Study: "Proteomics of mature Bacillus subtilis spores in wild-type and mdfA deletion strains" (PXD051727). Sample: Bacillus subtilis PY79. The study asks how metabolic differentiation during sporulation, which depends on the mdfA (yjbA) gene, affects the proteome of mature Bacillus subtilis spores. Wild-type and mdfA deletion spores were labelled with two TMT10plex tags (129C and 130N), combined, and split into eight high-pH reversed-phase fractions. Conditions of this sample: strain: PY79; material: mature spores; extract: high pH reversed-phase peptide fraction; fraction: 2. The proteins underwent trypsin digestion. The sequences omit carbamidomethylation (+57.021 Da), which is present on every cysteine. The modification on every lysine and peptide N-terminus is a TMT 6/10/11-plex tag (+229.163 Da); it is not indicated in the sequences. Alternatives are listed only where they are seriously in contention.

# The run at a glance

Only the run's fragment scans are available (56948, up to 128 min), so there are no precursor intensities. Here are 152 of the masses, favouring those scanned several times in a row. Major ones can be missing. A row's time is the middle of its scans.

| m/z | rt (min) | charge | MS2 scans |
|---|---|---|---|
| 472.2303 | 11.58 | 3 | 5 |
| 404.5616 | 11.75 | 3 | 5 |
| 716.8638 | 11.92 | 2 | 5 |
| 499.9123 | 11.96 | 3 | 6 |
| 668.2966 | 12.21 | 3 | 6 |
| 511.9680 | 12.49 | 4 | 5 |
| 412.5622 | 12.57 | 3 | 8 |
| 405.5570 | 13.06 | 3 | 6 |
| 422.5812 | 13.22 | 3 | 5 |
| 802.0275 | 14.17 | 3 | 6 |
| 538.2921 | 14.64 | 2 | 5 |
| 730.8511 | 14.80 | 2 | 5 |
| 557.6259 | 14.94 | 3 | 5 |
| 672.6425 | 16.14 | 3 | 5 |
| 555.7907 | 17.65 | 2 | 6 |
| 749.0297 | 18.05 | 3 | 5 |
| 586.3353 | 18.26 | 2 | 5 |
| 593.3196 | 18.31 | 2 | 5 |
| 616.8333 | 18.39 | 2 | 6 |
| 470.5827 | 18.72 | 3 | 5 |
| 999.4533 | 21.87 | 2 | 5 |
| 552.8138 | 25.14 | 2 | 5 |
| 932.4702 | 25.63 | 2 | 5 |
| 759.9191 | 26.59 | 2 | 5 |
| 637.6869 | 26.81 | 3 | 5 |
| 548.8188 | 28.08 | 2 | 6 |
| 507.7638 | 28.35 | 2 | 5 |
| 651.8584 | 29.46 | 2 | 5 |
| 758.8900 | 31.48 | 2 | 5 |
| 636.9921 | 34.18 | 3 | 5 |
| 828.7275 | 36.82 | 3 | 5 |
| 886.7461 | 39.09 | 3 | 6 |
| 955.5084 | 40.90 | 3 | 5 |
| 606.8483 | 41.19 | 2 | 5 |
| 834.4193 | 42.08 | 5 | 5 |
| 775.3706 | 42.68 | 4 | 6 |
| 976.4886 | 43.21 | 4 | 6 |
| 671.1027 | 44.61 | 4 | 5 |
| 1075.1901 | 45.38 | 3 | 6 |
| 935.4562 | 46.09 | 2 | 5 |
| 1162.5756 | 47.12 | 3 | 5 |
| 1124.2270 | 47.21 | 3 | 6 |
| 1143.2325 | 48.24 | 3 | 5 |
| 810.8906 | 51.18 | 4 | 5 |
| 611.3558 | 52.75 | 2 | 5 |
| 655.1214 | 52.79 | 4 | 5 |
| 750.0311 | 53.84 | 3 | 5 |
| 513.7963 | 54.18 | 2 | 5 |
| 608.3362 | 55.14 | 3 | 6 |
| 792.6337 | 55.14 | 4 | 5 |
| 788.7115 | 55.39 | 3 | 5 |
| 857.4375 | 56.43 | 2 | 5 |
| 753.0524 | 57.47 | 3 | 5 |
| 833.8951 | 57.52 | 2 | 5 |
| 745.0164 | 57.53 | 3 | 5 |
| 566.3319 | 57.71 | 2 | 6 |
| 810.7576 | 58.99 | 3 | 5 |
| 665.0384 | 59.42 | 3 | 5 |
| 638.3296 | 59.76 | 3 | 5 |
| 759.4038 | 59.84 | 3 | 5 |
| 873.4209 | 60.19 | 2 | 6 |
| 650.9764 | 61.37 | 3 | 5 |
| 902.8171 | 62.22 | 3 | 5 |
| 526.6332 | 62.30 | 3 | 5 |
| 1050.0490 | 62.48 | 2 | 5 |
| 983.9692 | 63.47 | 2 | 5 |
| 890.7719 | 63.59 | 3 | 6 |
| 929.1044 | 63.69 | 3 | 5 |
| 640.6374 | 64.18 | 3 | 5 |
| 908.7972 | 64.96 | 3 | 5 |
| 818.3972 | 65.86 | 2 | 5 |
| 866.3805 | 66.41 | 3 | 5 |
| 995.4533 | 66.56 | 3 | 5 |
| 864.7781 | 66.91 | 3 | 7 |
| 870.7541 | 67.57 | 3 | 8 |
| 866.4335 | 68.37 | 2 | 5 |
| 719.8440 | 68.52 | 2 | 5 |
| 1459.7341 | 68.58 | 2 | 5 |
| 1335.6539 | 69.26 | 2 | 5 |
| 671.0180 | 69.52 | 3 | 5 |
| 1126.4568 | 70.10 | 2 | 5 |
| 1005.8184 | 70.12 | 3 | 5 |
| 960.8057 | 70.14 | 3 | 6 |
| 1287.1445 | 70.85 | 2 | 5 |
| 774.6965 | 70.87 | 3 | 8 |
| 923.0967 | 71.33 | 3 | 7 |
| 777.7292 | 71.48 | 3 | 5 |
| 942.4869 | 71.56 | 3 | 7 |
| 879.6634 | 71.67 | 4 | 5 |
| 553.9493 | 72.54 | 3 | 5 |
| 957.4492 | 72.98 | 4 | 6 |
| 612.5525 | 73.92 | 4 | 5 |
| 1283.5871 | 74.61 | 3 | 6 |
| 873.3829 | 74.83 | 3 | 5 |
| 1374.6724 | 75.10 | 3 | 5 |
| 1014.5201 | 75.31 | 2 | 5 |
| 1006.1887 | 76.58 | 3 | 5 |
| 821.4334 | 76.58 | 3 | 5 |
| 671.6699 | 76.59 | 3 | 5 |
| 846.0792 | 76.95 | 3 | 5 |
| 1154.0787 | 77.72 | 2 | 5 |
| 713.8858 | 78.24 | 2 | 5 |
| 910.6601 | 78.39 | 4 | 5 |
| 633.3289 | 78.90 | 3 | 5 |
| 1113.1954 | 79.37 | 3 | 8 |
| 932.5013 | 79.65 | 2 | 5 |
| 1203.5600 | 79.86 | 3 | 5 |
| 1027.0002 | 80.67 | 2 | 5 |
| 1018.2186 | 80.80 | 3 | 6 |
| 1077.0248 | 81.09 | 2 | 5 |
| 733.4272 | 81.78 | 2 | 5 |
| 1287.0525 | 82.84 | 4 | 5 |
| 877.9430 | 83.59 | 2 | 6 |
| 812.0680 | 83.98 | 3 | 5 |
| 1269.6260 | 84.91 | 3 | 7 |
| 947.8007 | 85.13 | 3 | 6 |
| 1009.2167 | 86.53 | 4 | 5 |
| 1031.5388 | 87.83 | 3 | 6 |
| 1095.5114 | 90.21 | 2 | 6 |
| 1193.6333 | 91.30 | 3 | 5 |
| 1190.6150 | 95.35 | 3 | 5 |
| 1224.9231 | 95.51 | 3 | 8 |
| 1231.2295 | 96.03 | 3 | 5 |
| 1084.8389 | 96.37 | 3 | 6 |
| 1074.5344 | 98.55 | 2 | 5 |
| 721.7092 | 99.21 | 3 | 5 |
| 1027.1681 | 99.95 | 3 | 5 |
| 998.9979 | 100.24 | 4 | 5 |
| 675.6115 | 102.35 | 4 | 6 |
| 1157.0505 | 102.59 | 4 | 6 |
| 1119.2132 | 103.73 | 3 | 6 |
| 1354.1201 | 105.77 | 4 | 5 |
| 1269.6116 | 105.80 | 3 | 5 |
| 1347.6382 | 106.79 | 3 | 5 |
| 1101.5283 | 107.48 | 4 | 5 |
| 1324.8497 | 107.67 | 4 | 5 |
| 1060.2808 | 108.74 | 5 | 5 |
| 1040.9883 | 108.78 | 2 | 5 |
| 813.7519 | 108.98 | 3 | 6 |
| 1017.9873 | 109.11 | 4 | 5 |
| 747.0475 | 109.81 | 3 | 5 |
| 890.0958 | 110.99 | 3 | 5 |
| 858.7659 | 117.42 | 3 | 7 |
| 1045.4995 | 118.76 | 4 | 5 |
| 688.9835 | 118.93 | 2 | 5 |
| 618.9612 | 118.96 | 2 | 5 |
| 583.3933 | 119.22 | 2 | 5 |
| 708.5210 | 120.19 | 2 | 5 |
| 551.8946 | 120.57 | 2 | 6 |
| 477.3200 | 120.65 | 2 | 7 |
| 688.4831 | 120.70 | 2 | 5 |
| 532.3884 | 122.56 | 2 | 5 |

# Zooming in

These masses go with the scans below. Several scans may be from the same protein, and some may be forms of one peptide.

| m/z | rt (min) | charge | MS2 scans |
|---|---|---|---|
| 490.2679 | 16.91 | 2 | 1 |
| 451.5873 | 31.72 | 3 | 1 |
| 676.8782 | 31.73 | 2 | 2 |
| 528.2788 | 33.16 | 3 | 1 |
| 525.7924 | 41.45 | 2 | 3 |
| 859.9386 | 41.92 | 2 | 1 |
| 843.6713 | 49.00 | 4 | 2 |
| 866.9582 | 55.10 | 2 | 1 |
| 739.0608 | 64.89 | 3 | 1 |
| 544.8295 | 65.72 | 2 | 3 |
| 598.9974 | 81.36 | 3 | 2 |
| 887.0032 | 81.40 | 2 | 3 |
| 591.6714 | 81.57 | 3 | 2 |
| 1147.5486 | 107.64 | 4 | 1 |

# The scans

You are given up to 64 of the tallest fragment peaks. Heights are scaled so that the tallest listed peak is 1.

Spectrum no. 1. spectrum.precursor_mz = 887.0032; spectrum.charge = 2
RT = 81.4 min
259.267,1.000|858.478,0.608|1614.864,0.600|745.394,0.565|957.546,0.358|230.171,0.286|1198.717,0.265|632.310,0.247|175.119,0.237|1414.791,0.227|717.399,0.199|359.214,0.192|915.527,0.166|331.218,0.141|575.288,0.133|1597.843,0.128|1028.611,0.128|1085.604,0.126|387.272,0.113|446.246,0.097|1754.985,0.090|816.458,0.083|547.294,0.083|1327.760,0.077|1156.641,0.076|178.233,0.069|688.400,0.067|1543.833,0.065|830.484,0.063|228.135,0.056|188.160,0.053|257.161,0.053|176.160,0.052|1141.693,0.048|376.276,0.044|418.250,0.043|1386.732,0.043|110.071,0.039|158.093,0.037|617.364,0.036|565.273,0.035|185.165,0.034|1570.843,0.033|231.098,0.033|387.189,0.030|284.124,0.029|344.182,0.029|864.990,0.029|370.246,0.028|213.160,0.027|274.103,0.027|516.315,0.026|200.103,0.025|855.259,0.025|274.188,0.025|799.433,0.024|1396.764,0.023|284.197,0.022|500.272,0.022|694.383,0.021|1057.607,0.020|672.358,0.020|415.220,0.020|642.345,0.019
Marked peaks: {"175.119": "y1", "274.188": "y2", "387.272": "y3", "516.315": "y4", "617.364": "y5", "688.400": "y6", "816.458": "y7", "915.527": "y8", "1028.611": "y9", "1141.693": "y10", "1198.717": "y11", "1327.760": "y12", "1414.791": "y13", "359.214": "b1", "446.246": "b2", "575.288": "b3", "632.310": "b4", "745.394": "b5", "858.478": "b6", "957.546": "b7", "1085.604": "b8", "1156.641": "b9", "1386.732": "b11", "158.093": "y1-NH3", "257.161": "y2-NH3", "370.246": "y3-NH3", "799.433": "y7-NH3", "331.218": "a1", "418.250": "a2", "547.294": "a3", "717.399": "a5", "830.484": "a6", "1057.607": "a8", "185.165": "IV-CO internal", "200.103": "QA internal", "213.160": "IV internal", "228.135": "VQ internal", "231.098": "TE internal", "274.103": "SEG internal", "284.197": "GLI internal", "344.182": "TEL internal", "387.189": "SEGL internal", "415.220": "ATEL internal", "230.171": "intact tag"}
Putative IDs: {"ESEGLIVQATELVR": "very strong"}
Source protein: Ribonuclease J2 (rnjB, O31760)

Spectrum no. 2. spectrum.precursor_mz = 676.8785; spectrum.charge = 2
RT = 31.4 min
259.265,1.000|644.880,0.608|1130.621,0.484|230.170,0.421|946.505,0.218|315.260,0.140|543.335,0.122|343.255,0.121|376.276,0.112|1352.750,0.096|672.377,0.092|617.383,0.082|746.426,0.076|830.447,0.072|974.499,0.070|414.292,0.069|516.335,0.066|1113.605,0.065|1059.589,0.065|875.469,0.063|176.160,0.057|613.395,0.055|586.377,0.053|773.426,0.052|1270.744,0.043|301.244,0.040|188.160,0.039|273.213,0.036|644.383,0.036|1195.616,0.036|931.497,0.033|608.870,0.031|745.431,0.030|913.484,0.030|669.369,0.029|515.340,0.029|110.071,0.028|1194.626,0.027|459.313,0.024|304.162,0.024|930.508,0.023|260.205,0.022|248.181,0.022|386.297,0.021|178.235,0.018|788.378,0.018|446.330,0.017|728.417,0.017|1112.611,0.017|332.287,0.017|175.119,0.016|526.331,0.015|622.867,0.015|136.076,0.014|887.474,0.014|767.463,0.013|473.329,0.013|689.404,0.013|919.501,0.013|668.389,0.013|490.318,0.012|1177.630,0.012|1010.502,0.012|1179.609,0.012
Marked peaks: {"376.276": "y1", "1010.502": "y7", "343.255": "b1", "414.292": "b2", "543.335": "b3", "672.377": "b4", "773.426": "b5", "830.447": "b6", "459.313": "y2-CH4SO", "516.335": "y3-CH4SO", "617.383": "y4-CH4SO", "746.426": "y5-CH4SO", "875.469": "y6-CH4SO", "946.505": "y7-CH4SO", "913.484": "b7-CH4SO", "315.260": "a1", "386.297": "a2", "515.340": "a3", "644.383": "a4", "745.431": "a5", "644.880": "precursor-CH4SO 2+", "1352.750": "precursor", "230.170": "intact tag"}
Putative IDs: {"IAEETGM[Oxidation]K": "very strong"}
Source protein: Ribonuclease J2 (rnjB, O31760)

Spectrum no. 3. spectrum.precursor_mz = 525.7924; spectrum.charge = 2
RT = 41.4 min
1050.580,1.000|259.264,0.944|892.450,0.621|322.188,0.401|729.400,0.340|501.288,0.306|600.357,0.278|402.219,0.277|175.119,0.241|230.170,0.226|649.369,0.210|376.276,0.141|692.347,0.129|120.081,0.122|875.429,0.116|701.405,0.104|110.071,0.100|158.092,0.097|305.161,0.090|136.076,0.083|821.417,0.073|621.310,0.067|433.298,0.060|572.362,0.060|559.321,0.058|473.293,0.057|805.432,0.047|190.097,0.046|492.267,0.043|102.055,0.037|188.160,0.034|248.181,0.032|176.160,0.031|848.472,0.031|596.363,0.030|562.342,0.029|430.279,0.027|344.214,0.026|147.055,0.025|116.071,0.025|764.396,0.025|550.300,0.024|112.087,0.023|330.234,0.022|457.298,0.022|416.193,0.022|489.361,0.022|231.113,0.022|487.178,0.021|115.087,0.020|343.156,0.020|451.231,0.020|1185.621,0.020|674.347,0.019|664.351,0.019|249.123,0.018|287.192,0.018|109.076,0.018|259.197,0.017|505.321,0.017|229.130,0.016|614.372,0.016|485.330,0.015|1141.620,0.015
Marked peaks: {"175.119": "y1", "322.188": "y2", "451.231": "y3", "550.300": "y4", "649.369": "y5", "764.396": "y6", "287.192": "b1", "402.219": "b2", "501.288": "b3", "600.357": "b4", "729.400": "b5", "158.092": "y1-NH3", "305.161": "y2-NH3", "259.197": "a1", "473.293": "a3", "572.362": "a4", "701.405": "a5", "1050.580": "precursor", "102.055": "imm. E", "112.087": "imm. R-NH3", "120.081": "imm. F", "230.170": "intact tag"}
Putative IDs: {"GDVVEFR": "very strong"}
Source protein: Ribonuclease J2 (rnjB, O31760)

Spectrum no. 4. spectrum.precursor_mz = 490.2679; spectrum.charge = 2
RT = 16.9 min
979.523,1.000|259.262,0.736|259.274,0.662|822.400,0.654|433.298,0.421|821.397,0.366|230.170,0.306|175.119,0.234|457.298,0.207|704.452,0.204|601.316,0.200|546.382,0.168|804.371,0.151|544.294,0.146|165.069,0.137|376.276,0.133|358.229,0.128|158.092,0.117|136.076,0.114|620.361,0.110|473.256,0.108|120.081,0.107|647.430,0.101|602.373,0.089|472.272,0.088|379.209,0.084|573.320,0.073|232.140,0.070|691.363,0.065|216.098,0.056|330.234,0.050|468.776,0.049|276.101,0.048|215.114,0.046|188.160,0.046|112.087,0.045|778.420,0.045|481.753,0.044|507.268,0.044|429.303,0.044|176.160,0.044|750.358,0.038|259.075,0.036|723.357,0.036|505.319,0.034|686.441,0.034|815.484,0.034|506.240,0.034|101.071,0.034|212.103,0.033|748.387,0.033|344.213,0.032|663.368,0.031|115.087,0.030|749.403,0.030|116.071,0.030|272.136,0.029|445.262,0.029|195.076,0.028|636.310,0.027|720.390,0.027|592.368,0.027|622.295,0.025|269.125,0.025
Marked peaks: {"175.119": "y1", "232.140": "y2", "445.262": "y4", "748.387": "b5", "158.092": "y1-NH3", "215.114": "y2-NH3", "272.136": "y3-NH3", "481.753": "precursor-NH3 2+", "979.523": "precursor", "112.087": "imm. R-NH3", "230.170": "intact tag"}
Putative IDs: {"SM[Oxidation]ARGGR": "moderate"}
Source protein: Transglycosylase SLT domain-containing protein (SC09_Contig17orf00284, A0A0D1KWU1), if the peptide is right

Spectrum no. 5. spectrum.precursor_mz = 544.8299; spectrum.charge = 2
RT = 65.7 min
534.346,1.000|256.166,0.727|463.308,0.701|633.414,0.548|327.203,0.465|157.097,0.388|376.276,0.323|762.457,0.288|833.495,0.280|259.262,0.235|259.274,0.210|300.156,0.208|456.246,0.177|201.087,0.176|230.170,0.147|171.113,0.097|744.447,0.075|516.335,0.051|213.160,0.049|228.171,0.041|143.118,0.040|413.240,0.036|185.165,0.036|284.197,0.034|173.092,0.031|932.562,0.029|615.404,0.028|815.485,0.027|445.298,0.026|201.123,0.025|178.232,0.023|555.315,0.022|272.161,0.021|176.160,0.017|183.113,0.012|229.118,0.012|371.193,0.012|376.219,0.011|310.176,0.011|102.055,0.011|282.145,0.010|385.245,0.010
Marked peaks: nothing assigned
Putative IDs: no peptide assigned

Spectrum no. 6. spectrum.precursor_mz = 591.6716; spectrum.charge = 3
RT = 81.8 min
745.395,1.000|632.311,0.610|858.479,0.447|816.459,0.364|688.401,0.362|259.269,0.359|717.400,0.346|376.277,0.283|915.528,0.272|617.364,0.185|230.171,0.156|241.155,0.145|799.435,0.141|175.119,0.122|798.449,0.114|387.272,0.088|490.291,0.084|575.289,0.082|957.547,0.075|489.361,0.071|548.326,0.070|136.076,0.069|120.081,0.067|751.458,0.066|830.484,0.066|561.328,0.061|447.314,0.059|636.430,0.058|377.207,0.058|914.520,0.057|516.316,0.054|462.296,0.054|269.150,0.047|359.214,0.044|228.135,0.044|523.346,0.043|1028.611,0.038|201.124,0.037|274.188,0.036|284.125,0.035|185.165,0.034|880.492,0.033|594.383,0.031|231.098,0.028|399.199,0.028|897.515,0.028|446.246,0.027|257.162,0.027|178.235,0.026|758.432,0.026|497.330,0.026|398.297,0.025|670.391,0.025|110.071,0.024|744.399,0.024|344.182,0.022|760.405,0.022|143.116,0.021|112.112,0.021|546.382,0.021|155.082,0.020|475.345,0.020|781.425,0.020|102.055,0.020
Same neutral mass as scan 1, in a different charge state and at about the same time. The peaks in common include scan 1's y2, y3, y4, y5, y6, y7, y8 and y9.
Marked peaks: {"175.119": "y1", "274.188": "y2", "387.272": "y3", "516.316": "y4", "617.364": "y5", "688.401": "y6", "816.459": "y7", "915.528": "y8", "1028.611": "y9", "359.214": "b1", "446.246": "b2", "575.289": "b3", "632.311": "b4", "745.395": "b5", "858.479": "b6", "957.547": "b7", "257.162": "y2-NH3", "670.391": "y6-H2O", "798.449": "y7-H2O", "799.435": "y7-NH3", "897.515": "y8-H2O", "717.400": "a5", "830.484": "a6", "228.135": "VQ internal", "231.098": "TE internal", "344.182": "TEL internal", "102.055": "imm. E", "230.171": "intact tag"}
Putative IDs: {"ESEGLIVQATELVR": "very strong"}
Source protein: Ribonuclease J2 (rnjB, O31760)

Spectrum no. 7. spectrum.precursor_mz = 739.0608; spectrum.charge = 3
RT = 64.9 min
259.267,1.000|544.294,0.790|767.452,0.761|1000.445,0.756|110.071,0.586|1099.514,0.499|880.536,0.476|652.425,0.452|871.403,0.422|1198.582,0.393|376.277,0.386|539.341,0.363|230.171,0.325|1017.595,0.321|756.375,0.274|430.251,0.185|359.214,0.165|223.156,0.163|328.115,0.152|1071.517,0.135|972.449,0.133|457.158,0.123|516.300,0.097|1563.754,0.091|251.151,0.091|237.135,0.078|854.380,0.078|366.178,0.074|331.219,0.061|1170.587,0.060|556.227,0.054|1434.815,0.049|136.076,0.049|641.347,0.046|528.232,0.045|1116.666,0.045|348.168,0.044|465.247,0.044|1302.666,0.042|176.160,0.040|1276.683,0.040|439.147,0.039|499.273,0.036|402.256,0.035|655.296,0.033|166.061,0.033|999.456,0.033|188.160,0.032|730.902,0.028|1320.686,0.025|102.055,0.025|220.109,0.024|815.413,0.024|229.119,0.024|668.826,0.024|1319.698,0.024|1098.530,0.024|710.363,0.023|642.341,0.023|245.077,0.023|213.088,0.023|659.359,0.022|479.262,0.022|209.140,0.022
Marked peaks: nothing assigned
Putative IDs: unidentified
Seems to contain ions of: EANPNDEVVHIDLYK (3+, m/z 738.73): y1 376.277, b2 430.251, y2 539.341, b3 544.294, b4 641.347, y3 652.425, y4 767.452, y5 880.536, b7 999.456, y6 1017.595, b8 1098.530, y7 1116.666

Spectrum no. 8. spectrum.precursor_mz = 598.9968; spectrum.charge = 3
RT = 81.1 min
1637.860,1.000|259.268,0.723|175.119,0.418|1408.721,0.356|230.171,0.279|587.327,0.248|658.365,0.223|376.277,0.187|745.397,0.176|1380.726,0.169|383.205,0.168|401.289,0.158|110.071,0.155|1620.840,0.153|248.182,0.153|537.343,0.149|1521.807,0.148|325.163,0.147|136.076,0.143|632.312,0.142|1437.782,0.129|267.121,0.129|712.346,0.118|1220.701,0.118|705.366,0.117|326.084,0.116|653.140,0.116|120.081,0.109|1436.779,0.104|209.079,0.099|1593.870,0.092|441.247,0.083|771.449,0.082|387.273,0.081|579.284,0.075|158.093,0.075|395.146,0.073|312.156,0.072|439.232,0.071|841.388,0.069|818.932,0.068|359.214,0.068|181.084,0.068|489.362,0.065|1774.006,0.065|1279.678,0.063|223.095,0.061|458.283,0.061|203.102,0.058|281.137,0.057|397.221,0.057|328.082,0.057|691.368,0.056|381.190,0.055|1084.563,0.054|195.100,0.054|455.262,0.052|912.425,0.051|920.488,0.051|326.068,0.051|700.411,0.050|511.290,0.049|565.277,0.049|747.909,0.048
Relative to scan 6, this peptide measures about 21.98 Da heavier. The peaks in common include scan 6's b1, b4, b5, y1 and y3.
Marked peaks: {"175.119": "y1", "387.273": "y3", "1220.701": "y11", "1436.779": "y13", "359.214": "b1", "632.312": "b4", "745.397": "b5", "1408.721": "b11", "1521.807": "b12", "158.093": "y1-NH3", "920.488": "y8-NH3", "1380.726": "a11", "230.171": "intact tag", "1437.782": "y13 isotope"}
Putative IDs: {"ESEGLIVQATELVR, carrying a sodium ion in place of a proton (+21.982 Da) at an undetermined site": "strong"}
Source protein: Ribonuclease J2 (rnjB, O31760)

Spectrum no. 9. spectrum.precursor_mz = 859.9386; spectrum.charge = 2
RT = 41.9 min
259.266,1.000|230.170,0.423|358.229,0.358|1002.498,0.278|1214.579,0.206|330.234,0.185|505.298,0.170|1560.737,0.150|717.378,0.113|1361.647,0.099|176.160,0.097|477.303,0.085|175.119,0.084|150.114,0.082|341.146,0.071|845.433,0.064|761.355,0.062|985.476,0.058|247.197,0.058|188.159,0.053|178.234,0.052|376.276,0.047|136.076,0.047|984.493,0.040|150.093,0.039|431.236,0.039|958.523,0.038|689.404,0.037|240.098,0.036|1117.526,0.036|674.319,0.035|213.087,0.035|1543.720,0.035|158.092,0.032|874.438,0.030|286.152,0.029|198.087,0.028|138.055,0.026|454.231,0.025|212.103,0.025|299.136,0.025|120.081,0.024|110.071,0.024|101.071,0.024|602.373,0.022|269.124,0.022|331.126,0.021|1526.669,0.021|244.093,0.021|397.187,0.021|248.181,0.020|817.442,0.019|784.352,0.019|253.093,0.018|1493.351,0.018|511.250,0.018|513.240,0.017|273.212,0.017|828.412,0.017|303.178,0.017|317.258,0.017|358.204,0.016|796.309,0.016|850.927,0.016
Marked peaks: {"175.119": "y1", "303.178": "y2", "431.236": "y3", "674.319": "y6", "761.355": "y7", "874.438": "y8", "1002.498": "y9", "1117.526": "y10", "1214.579": "y11", "1361.647": "y12", "358.229": "b1", "505.298": "b2", "717.378": "b4", "845.433": "b5", "958.523": "b6", "158.092": "y1-NH3", "286.152": "y2-NH3", "984.493": "y9-H2O", "985.476": "y9-NH3", "828.412": "b5-NH3", "330.234": "a1", "477.303": "a2", "817.442": "a5", "850.927": "precursor-H2O 2+", "213.087": "PD internal", "244.093": "DQ internal", "331.126": "SGGE internal", "341.146": "PDQ internal", "454.231": "PDQL internal", "101.071": "imm. Q", "120.081": "imm. F", "230.170": "intact tag"}
Putative IDs: {"QFPDQLSGGEQQR": "very strong"}
Source protein: Cell division ATP-binding protein FtsE (ftsE, O34814)

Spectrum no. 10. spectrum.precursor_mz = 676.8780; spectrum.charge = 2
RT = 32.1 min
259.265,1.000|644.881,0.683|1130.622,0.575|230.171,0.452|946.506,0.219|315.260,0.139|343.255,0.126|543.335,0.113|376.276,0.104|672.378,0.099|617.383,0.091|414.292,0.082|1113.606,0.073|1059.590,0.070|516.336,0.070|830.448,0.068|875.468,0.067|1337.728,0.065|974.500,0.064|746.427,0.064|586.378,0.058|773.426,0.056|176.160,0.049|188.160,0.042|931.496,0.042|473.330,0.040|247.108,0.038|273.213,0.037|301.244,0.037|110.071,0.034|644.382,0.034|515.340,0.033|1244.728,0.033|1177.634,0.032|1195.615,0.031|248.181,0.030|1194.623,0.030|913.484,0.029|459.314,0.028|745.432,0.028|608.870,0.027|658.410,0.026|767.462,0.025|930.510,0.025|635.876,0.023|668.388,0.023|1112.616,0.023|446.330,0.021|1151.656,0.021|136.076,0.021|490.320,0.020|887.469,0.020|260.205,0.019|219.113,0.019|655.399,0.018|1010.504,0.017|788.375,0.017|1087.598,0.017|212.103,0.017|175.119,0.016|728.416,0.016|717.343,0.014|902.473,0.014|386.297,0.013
The same precursor as scan 2. The peaks in common include that scan's b1, b2, b3, b4, b5, b6, y1 and y7.
Marked peaks: {"376.276": "y1", "1010.504": "y7", "343.255": "b1", "414.292": "b2", "543.335": "b3", "672.378": "b4", "773.426": "b5", "830.448": "b6", "459.314": "y2-CH4SO", "516.336": "y3-CH4SO", "617.383": "y4-CH4SO", "746.427": "y5-CH4SO", "875.468": "y6-CH4SO", "946.506": "y7-CH4SO", "913.484": "b7-CH4SO", "315.260": "a1", "386.297": "a2", "515.340": "a3", "644.382": "a4", "745.432": "a5", "644.881": "precursor-CH4SO 2+", "230.171": "intact tag"}
Putative IDs: {"IAEETGM[Oxidation]K": "very strong"}
Source protein: Ribonuclease J2 (rnjB, O31760)

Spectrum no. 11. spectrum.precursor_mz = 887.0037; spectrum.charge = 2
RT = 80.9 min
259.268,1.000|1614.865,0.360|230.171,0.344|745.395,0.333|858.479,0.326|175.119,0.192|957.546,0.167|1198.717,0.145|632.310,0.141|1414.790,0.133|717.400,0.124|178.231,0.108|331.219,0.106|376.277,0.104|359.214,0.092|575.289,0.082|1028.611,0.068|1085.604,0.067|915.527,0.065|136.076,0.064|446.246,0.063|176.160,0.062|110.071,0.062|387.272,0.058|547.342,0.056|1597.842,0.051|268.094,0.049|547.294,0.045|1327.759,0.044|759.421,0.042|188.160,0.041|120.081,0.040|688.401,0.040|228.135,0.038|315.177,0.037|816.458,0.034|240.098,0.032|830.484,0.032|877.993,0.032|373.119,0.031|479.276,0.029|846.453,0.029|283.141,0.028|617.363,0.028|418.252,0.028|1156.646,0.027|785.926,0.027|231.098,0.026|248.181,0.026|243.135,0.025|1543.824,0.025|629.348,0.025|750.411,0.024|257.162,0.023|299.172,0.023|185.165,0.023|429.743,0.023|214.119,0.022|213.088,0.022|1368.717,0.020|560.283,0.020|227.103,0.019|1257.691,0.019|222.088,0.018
The same neutral mass as scan 6, in a different charge state. Shared peaks include that scan's b7, y1, y3, y5, y6, y7, y8 and y9.
Marked peaks: {"175.119": "y1", "387.272": "y3", "617.363": "y5", "688.401": "y6", "816.458": "y7", "915.527": "y8", "1028.611": "y9", "1198.717": "y11", "1327.759": "y12", "1414.790": "y13", "359.214": "b1", "446.246": "b2", "575.289": "b3", "632.310": "b4", "745.395": "b5", "858.479": "b6", "957.546": "b7", "1085.604": "b8", "1156.646": "b9", "1257.691": "b10", "257.162": "y2-NH3", "1368.717": "b11-H2O", "331.219": "a1", "418.252": "a2", "547.294": "a3", "717.400": "a5", "830.484": "a6", "877.993": "precursor-H2O 2+", "213.088": "TE-H2O internal", "228.135": "VQ internal", "231.098": "TE internal", "243.135": "EL internal", "299.172": "VQA internal", "230.171": "intact tag"}
Putative IDs: {"ESEGLIVQATELVR": "very strong"}
Source protein: Ribonuclease J2 (rnjB, O31760)

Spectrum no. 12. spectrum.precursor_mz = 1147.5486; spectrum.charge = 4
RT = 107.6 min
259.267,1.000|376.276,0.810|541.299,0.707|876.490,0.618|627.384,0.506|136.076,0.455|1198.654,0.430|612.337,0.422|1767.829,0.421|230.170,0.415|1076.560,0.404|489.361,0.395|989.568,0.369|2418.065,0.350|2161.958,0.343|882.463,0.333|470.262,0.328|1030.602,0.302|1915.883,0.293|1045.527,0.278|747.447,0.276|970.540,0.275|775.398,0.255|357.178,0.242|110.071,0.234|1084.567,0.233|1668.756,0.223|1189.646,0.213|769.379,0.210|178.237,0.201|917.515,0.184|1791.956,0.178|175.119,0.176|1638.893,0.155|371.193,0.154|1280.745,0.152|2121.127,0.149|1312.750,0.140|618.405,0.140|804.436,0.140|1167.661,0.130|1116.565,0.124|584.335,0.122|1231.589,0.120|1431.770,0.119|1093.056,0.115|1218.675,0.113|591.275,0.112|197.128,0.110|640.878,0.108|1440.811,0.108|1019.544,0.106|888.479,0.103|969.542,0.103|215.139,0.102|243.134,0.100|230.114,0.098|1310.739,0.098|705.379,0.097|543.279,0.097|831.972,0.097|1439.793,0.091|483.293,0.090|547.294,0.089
Marked peaks: nothing assigned
Putative IDs: not identified

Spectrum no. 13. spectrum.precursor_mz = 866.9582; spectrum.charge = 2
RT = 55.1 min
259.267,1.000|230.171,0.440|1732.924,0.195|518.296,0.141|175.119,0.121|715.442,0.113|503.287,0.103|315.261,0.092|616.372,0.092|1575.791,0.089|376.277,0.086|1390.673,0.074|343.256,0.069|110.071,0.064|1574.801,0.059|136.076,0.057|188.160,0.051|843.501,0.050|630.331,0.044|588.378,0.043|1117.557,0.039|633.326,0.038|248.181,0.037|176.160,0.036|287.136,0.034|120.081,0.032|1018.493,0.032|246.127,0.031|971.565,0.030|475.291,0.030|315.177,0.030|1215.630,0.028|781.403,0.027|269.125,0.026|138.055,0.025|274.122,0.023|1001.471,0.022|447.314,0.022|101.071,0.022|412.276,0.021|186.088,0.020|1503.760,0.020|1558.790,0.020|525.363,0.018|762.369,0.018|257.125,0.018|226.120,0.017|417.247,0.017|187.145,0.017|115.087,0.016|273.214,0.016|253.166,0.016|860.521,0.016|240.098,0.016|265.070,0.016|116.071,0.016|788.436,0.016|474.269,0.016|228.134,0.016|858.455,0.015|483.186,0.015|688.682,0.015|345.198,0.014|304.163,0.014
Marked peaks: {"175.119": "y1", "304.163": "y2", "417.247": "y3", "518.296": "y4", "633.326": "y5", "762.369": "y6", "1018.493": "y8", "1117.557": "y9", "1390.673": "y11", "343.256": "b1", "503.287": "b2", "616.372": "b3", "715.442": "b4", "843.501": "b5", "971.565": "b6", "1215.630": "b8", "1558.790": "b11", "287.136": "y2-NH3", "1001.471": "y8-NH3", "315.261": "a1", "475.291": "a2", "588.378": "a3", "858.455": "precursor-NH3 2+", "1732.924": "precursor", "101.071": "imm. Q", "230.171": "intact tag"}
Putative IDs: {"ICIVQQEDTIER": "very strong"}
Source protein: Stage VI sporulation protein D (spoVID, P37963)

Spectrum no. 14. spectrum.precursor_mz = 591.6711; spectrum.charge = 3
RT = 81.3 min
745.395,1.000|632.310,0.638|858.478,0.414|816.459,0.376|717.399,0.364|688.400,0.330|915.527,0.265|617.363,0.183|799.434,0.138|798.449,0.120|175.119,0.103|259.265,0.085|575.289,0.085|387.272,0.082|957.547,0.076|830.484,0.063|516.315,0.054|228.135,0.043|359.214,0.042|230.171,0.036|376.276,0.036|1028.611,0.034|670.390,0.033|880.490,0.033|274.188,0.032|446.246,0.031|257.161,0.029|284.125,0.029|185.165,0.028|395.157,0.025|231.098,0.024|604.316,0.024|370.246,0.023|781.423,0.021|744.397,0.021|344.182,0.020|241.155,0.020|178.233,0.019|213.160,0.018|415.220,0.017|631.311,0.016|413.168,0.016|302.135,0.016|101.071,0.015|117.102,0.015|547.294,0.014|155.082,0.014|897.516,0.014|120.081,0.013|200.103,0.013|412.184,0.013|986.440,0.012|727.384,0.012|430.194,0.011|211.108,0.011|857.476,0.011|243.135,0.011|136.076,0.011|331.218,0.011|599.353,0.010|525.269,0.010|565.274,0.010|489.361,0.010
The same neutral mass as scan 1, in a different charge state and at about the same time. Recurring here: that scan's y2, y3, y4, y5, y6, y7, y8 and y9.
Marked peaks: {"175.119": "y1", "274.188": "y2", "387.272": "y3", "516.315": "y4", "617.363": "y5", "688.400": "y6", "816.459": "y7", "915.527": "y8", "1028.611": "y9", "359.214": "b1", "446.246": "b2", "575.289": "b3", "632.310": "b4", "745.395": "b5", "858.478": "b6", "957.547": "b7", "257.161": "y2-NH3", "370.246": "y3-NH3", "599.353": "y5-H2O", "670.390": "y6-H2O", "798.449": "y7-H2O", "799.434": "y7-NH3", "897.516": "y8-H2O", "727.384": "b5-H2O", "331.218": "a1", "547.294": "a3", "604.316": "a4", "717.399": "a5", "830.484": "a6", "185.165": "IV-CO internal", "200.103": "QA internal", "213.160": "IV internal", "228.135": "VQ internal", "231.098": "TE internal", "243.135": "EL internal", "284.125": "ATE-H2O internal", "302.135": "ATE internal", "344.182": "TEL internal", "415.220": "ATEL internal", "430.194": "QATE internal", "101.071": "imm. Q", "230.171": "intact tag"}
Putative IDs: {"ESEGLIVQATELVR": "very strong"}
Source protein: Ribonuclease J2 (rnjB, O31760)

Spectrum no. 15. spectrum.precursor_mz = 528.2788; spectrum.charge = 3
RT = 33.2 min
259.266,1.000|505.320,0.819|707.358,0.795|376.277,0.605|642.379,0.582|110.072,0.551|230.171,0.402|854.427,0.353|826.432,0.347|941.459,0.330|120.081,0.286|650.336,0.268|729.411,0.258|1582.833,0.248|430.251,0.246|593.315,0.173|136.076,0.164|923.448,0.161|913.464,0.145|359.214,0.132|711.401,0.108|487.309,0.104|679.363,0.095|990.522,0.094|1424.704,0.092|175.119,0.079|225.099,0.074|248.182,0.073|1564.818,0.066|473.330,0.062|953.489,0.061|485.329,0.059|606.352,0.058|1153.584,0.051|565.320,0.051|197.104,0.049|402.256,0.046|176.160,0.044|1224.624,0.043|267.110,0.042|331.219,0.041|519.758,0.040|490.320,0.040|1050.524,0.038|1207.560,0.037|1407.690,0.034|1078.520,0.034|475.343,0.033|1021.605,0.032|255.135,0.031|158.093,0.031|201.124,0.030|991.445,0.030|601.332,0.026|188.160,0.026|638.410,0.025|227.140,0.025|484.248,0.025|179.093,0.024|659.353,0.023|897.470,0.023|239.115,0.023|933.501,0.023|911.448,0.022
Marked peaks: {"376.277": "y1", "505.320": "y2", "642.379": "y3", "729.411": "y4", "933.501": "y6", "990.522": "y7", "1153.584": "y8", "1224.624": "y9", "359.214": "b1", "430.251": "b2", "593.315": "b3", "650.336": "b4", "707.358": "b5", "854.427": "b6", "941.459": "b7", "1078.520": "b8", "1207.560": "b9", "487.309": "y2-H2O", "711.401": "y4-H2O", "923.448": "b7-H2O", "331.219": "a1", "402.256": "a2", "565.320": "a3", "679.363": "a5", "826.432": "a6", "913.464": "a7", "1050.524": "a8", "1582.833": "precursor", "197.104": "SH-CO internal", "225.099": "SH internal", "239.115": "HE-CO internal", "267.110": "HE internal", "110.072": "imm. H", "120.081": "imm. F", "136.076": "imm. Y", "230.171": "intact tag"}
Putative IDs: {"EAYGGFSHEK": "very strong"}
Source protein: UPF0750 membrane protein YdeO (ydeO, P96672)

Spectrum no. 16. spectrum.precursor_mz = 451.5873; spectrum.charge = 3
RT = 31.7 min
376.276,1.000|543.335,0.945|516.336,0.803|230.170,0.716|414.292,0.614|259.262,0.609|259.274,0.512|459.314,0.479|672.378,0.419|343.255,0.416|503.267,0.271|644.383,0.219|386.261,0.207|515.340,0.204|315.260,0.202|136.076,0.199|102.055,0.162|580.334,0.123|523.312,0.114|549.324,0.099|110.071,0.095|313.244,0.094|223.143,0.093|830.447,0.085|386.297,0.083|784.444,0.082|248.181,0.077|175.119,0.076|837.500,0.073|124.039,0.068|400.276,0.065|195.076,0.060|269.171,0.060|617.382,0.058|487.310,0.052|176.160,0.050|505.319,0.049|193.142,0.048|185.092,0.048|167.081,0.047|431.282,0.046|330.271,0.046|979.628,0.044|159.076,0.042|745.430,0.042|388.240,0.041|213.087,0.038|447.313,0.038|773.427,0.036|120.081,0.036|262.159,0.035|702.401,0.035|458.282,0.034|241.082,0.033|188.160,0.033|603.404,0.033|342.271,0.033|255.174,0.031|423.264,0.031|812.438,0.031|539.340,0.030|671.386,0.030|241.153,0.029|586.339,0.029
The same neutral mass as scan 10, in a different charge state and at about the same time. The peaks in common include that scan's b1, b2, b3, b4, b5, b6 and y1.
Marked peaks: {"376.276": "y1", "523.312": "y2", "262.159": "y2 2+", "580.334": "y3", "343.255": "b1", "414.292": "b2", "543.335": "b3", "672.378": "b4", "773.427": "b5", "830.447": "b6", "459.314": "y2-CH4SO", "516.336": "y3-CH4SO", "617.382": "y4-CH4SO", "812.438": "b6-H2O", "315.260": "a1", "386.297": "a2", "515.340": "a3", "644.383": "a4", "745.430": "a5", "159.076": "TG internal", "102.055": "imm. E", "230.170": "intact tag"}
Putative IDs: {"IAEETGM[Oxidation]K": "very strong"}
Source protein: Ribonuclease J2 (rnjB, O31760)

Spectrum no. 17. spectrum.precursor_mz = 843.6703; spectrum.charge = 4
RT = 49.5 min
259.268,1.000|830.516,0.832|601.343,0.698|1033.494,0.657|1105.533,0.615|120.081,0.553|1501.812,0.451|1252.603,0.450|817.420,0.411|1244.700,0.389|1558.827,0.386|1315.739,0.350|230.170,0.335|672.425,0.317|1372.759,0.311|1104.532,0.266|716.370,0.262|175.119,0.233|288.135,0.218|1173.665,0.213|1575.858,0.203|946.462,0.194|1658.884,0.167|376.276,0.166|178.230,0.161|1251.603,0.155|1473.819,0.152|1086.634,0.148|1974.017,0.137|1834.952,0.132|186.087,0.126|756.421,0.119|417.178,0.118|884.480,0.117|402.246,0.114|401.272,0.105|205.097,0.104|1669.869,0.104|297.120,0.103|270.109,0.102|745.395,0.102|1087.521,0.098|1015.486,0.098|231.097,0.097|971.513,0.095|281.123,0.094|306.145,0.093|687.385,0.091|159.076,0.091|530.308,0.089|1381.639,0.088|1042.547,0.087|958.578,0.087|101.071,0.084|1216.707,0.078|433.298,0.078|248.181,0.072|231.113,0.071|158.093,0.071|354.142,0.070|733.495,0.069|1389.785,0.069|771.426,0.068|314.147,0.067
Marked peaks: nothing assigned
Putative IDs: no peptide assigned

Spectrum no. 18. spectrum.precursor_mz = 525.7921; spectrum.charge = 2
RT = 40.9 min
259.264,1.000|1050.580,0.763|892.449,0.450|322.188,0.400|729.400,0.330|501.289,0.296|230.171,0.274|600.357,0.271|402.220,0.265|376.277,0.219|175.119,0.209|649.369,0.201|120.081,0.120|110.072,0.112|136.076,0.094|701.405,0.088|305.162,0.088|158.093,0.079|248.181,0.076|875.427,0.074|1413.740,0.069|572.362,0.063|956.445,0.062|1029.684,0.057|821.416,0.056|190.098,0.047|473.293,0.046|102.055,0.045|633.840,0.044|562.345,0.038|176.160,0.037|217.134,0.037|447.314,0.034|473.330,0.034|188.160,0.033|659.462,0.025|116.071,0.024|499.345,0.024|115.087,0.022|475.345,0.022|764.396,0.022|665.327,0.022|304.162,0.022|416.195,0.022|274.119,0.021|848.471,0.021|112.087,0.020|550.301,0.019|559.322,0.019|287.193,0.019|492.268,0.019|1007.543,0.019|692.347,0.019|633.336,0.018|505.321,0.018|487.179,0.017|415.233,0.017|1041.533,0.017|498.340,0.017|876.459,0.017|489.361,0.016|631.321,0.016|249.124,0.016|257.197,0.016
Same precursor as scan 3. Recurring here: that scan's b3, b4, b5, y1, y2, y4, y5 and y6.
Marked peaks: {"175.119": "y1", "322.188": "y2", "550.301": "y4", "649.369": "y5", "764.396": "y6", "287.193": "b1", "402.220": "b2", "501.289": "b3", "600.357": "b4", "729.400": "b5", "158.093": "y1-NH3", "305.162": "y2-NH3", "473.293": "a3", "572.362": "a4", "701.405": "a5", "1050.580": "precursor", "102.055": "imm. E", "112.087": "imm. R-NH3", "120.081": "imm. F", "230.171": "intact tag"}
Putative IDs: {"GDVVEFR": "very strong"}
Source protein: Ribonuclease J2 (rnjB, O31760)

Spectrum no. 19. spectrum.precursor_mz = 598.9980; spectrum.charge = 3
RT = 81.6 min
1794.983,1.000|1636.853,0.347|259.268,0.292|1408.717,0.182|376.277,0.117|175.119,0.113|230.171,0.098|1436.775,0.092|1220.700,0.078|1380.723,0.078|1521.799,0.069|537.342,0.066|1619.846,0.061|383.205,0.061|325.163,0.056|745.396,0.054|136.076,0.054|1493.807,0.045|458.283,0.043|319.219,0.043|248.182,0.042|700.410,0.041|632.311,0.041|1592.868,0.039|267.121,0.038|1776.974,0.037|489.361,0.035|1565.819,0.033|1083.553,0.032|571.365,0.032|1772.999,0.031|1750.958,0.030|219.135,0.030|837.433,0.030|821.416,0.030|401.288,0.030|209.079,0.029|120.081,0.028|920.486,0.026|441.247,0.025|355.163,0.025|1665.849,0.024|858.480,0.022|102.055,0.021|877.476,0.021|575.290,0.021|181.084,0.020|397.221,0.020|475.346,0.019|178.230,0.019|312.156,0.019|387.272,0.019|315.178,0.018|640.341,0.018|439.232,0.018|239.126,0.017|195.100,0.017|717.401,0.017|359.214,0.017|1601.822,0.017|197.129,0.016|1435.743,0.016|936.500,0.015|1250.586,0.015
Same precursor as scan 8. Shared peaks include scan 8's b4, b5, b11, b12, y1, y3, y11 and y13.
Marked peaks: {"175.119": "y1", "387.272": "y3", "1220.700": "y11", "1436.775": "y13", "359.214": "b1", "575.290": "b3", "632.311": "b4", "745.396": "b5", "858.480": "b6", "1408.717": "b11", "1521.799": "b12", "821.416": "y7-NH3", "920.486": "y8-NH3", "717.401": "a5", "1380.723": "a11", "1493.807": "a12", "1794.983": "precursor", "102.055": "imm. E", "230.171": "intact tag"}
Putative IDs: {"ESEGLIVQATELVR with a sodium ion in place of a proton (+21.982 Da); the site is not settled": "strong"}
Source protein: Ribonuclease J2 (rnjB, O31760)

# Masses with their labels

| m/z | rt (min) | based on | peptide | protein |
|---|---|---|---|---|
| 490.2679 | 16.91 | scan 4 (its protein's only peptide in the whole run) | SM[Oxidation]ARGGR (uncertain) | Transglycosylase SLT domain-containing protein (A0A0D1KWU1), if the peptide is right (rests on one peptide) |
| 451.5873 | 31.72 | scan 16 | IAEETGM[Oxidation]K | rnjB |
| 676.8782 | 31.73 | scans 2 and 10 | IAEETGM[Oxidation]K | rnjB |
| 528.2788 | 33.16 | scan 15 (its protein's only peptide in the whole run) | EAYGGFSHEK | ydeO (rests on one peptide) |
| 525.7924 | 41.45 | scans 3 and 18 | GDVVEFR | rnjB |
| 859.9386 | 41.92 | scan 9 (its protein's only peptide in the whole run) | QFPDQLSGGEQQR | ftsE (rests on one peptide) |
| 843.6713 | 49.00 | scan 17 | unknown | - |
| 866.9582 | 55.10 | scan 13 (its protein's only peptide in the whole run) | ICIVQQEDTIER | spoVID (rests on one peptide) |
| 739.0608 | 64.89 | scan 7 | unknown | - |
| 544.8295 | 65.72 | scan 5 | unknown | - |
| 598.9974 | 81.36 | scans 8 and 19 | ESEGLIVQATELVR with a sodium ion in place of a proton (+21.982 Da) (unlocalised) | rnjB |
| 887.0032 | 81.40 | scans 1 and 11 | ESEGLIVQATELVR | rnjB |
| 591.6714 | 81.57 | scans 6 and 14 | ESEGLIVQATELVR | rnjB |
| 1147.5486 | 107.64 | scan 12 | unknown | - |

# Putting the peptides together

- Scans 1, 2, 3, 6, 8, 10, 11, 14, 16, 18 and 19: 3 peptides of Ribonuclease J2 (rnjB, O31760). These scans cover residues 402-409, 419-425 and 496-509 of its 555 residues.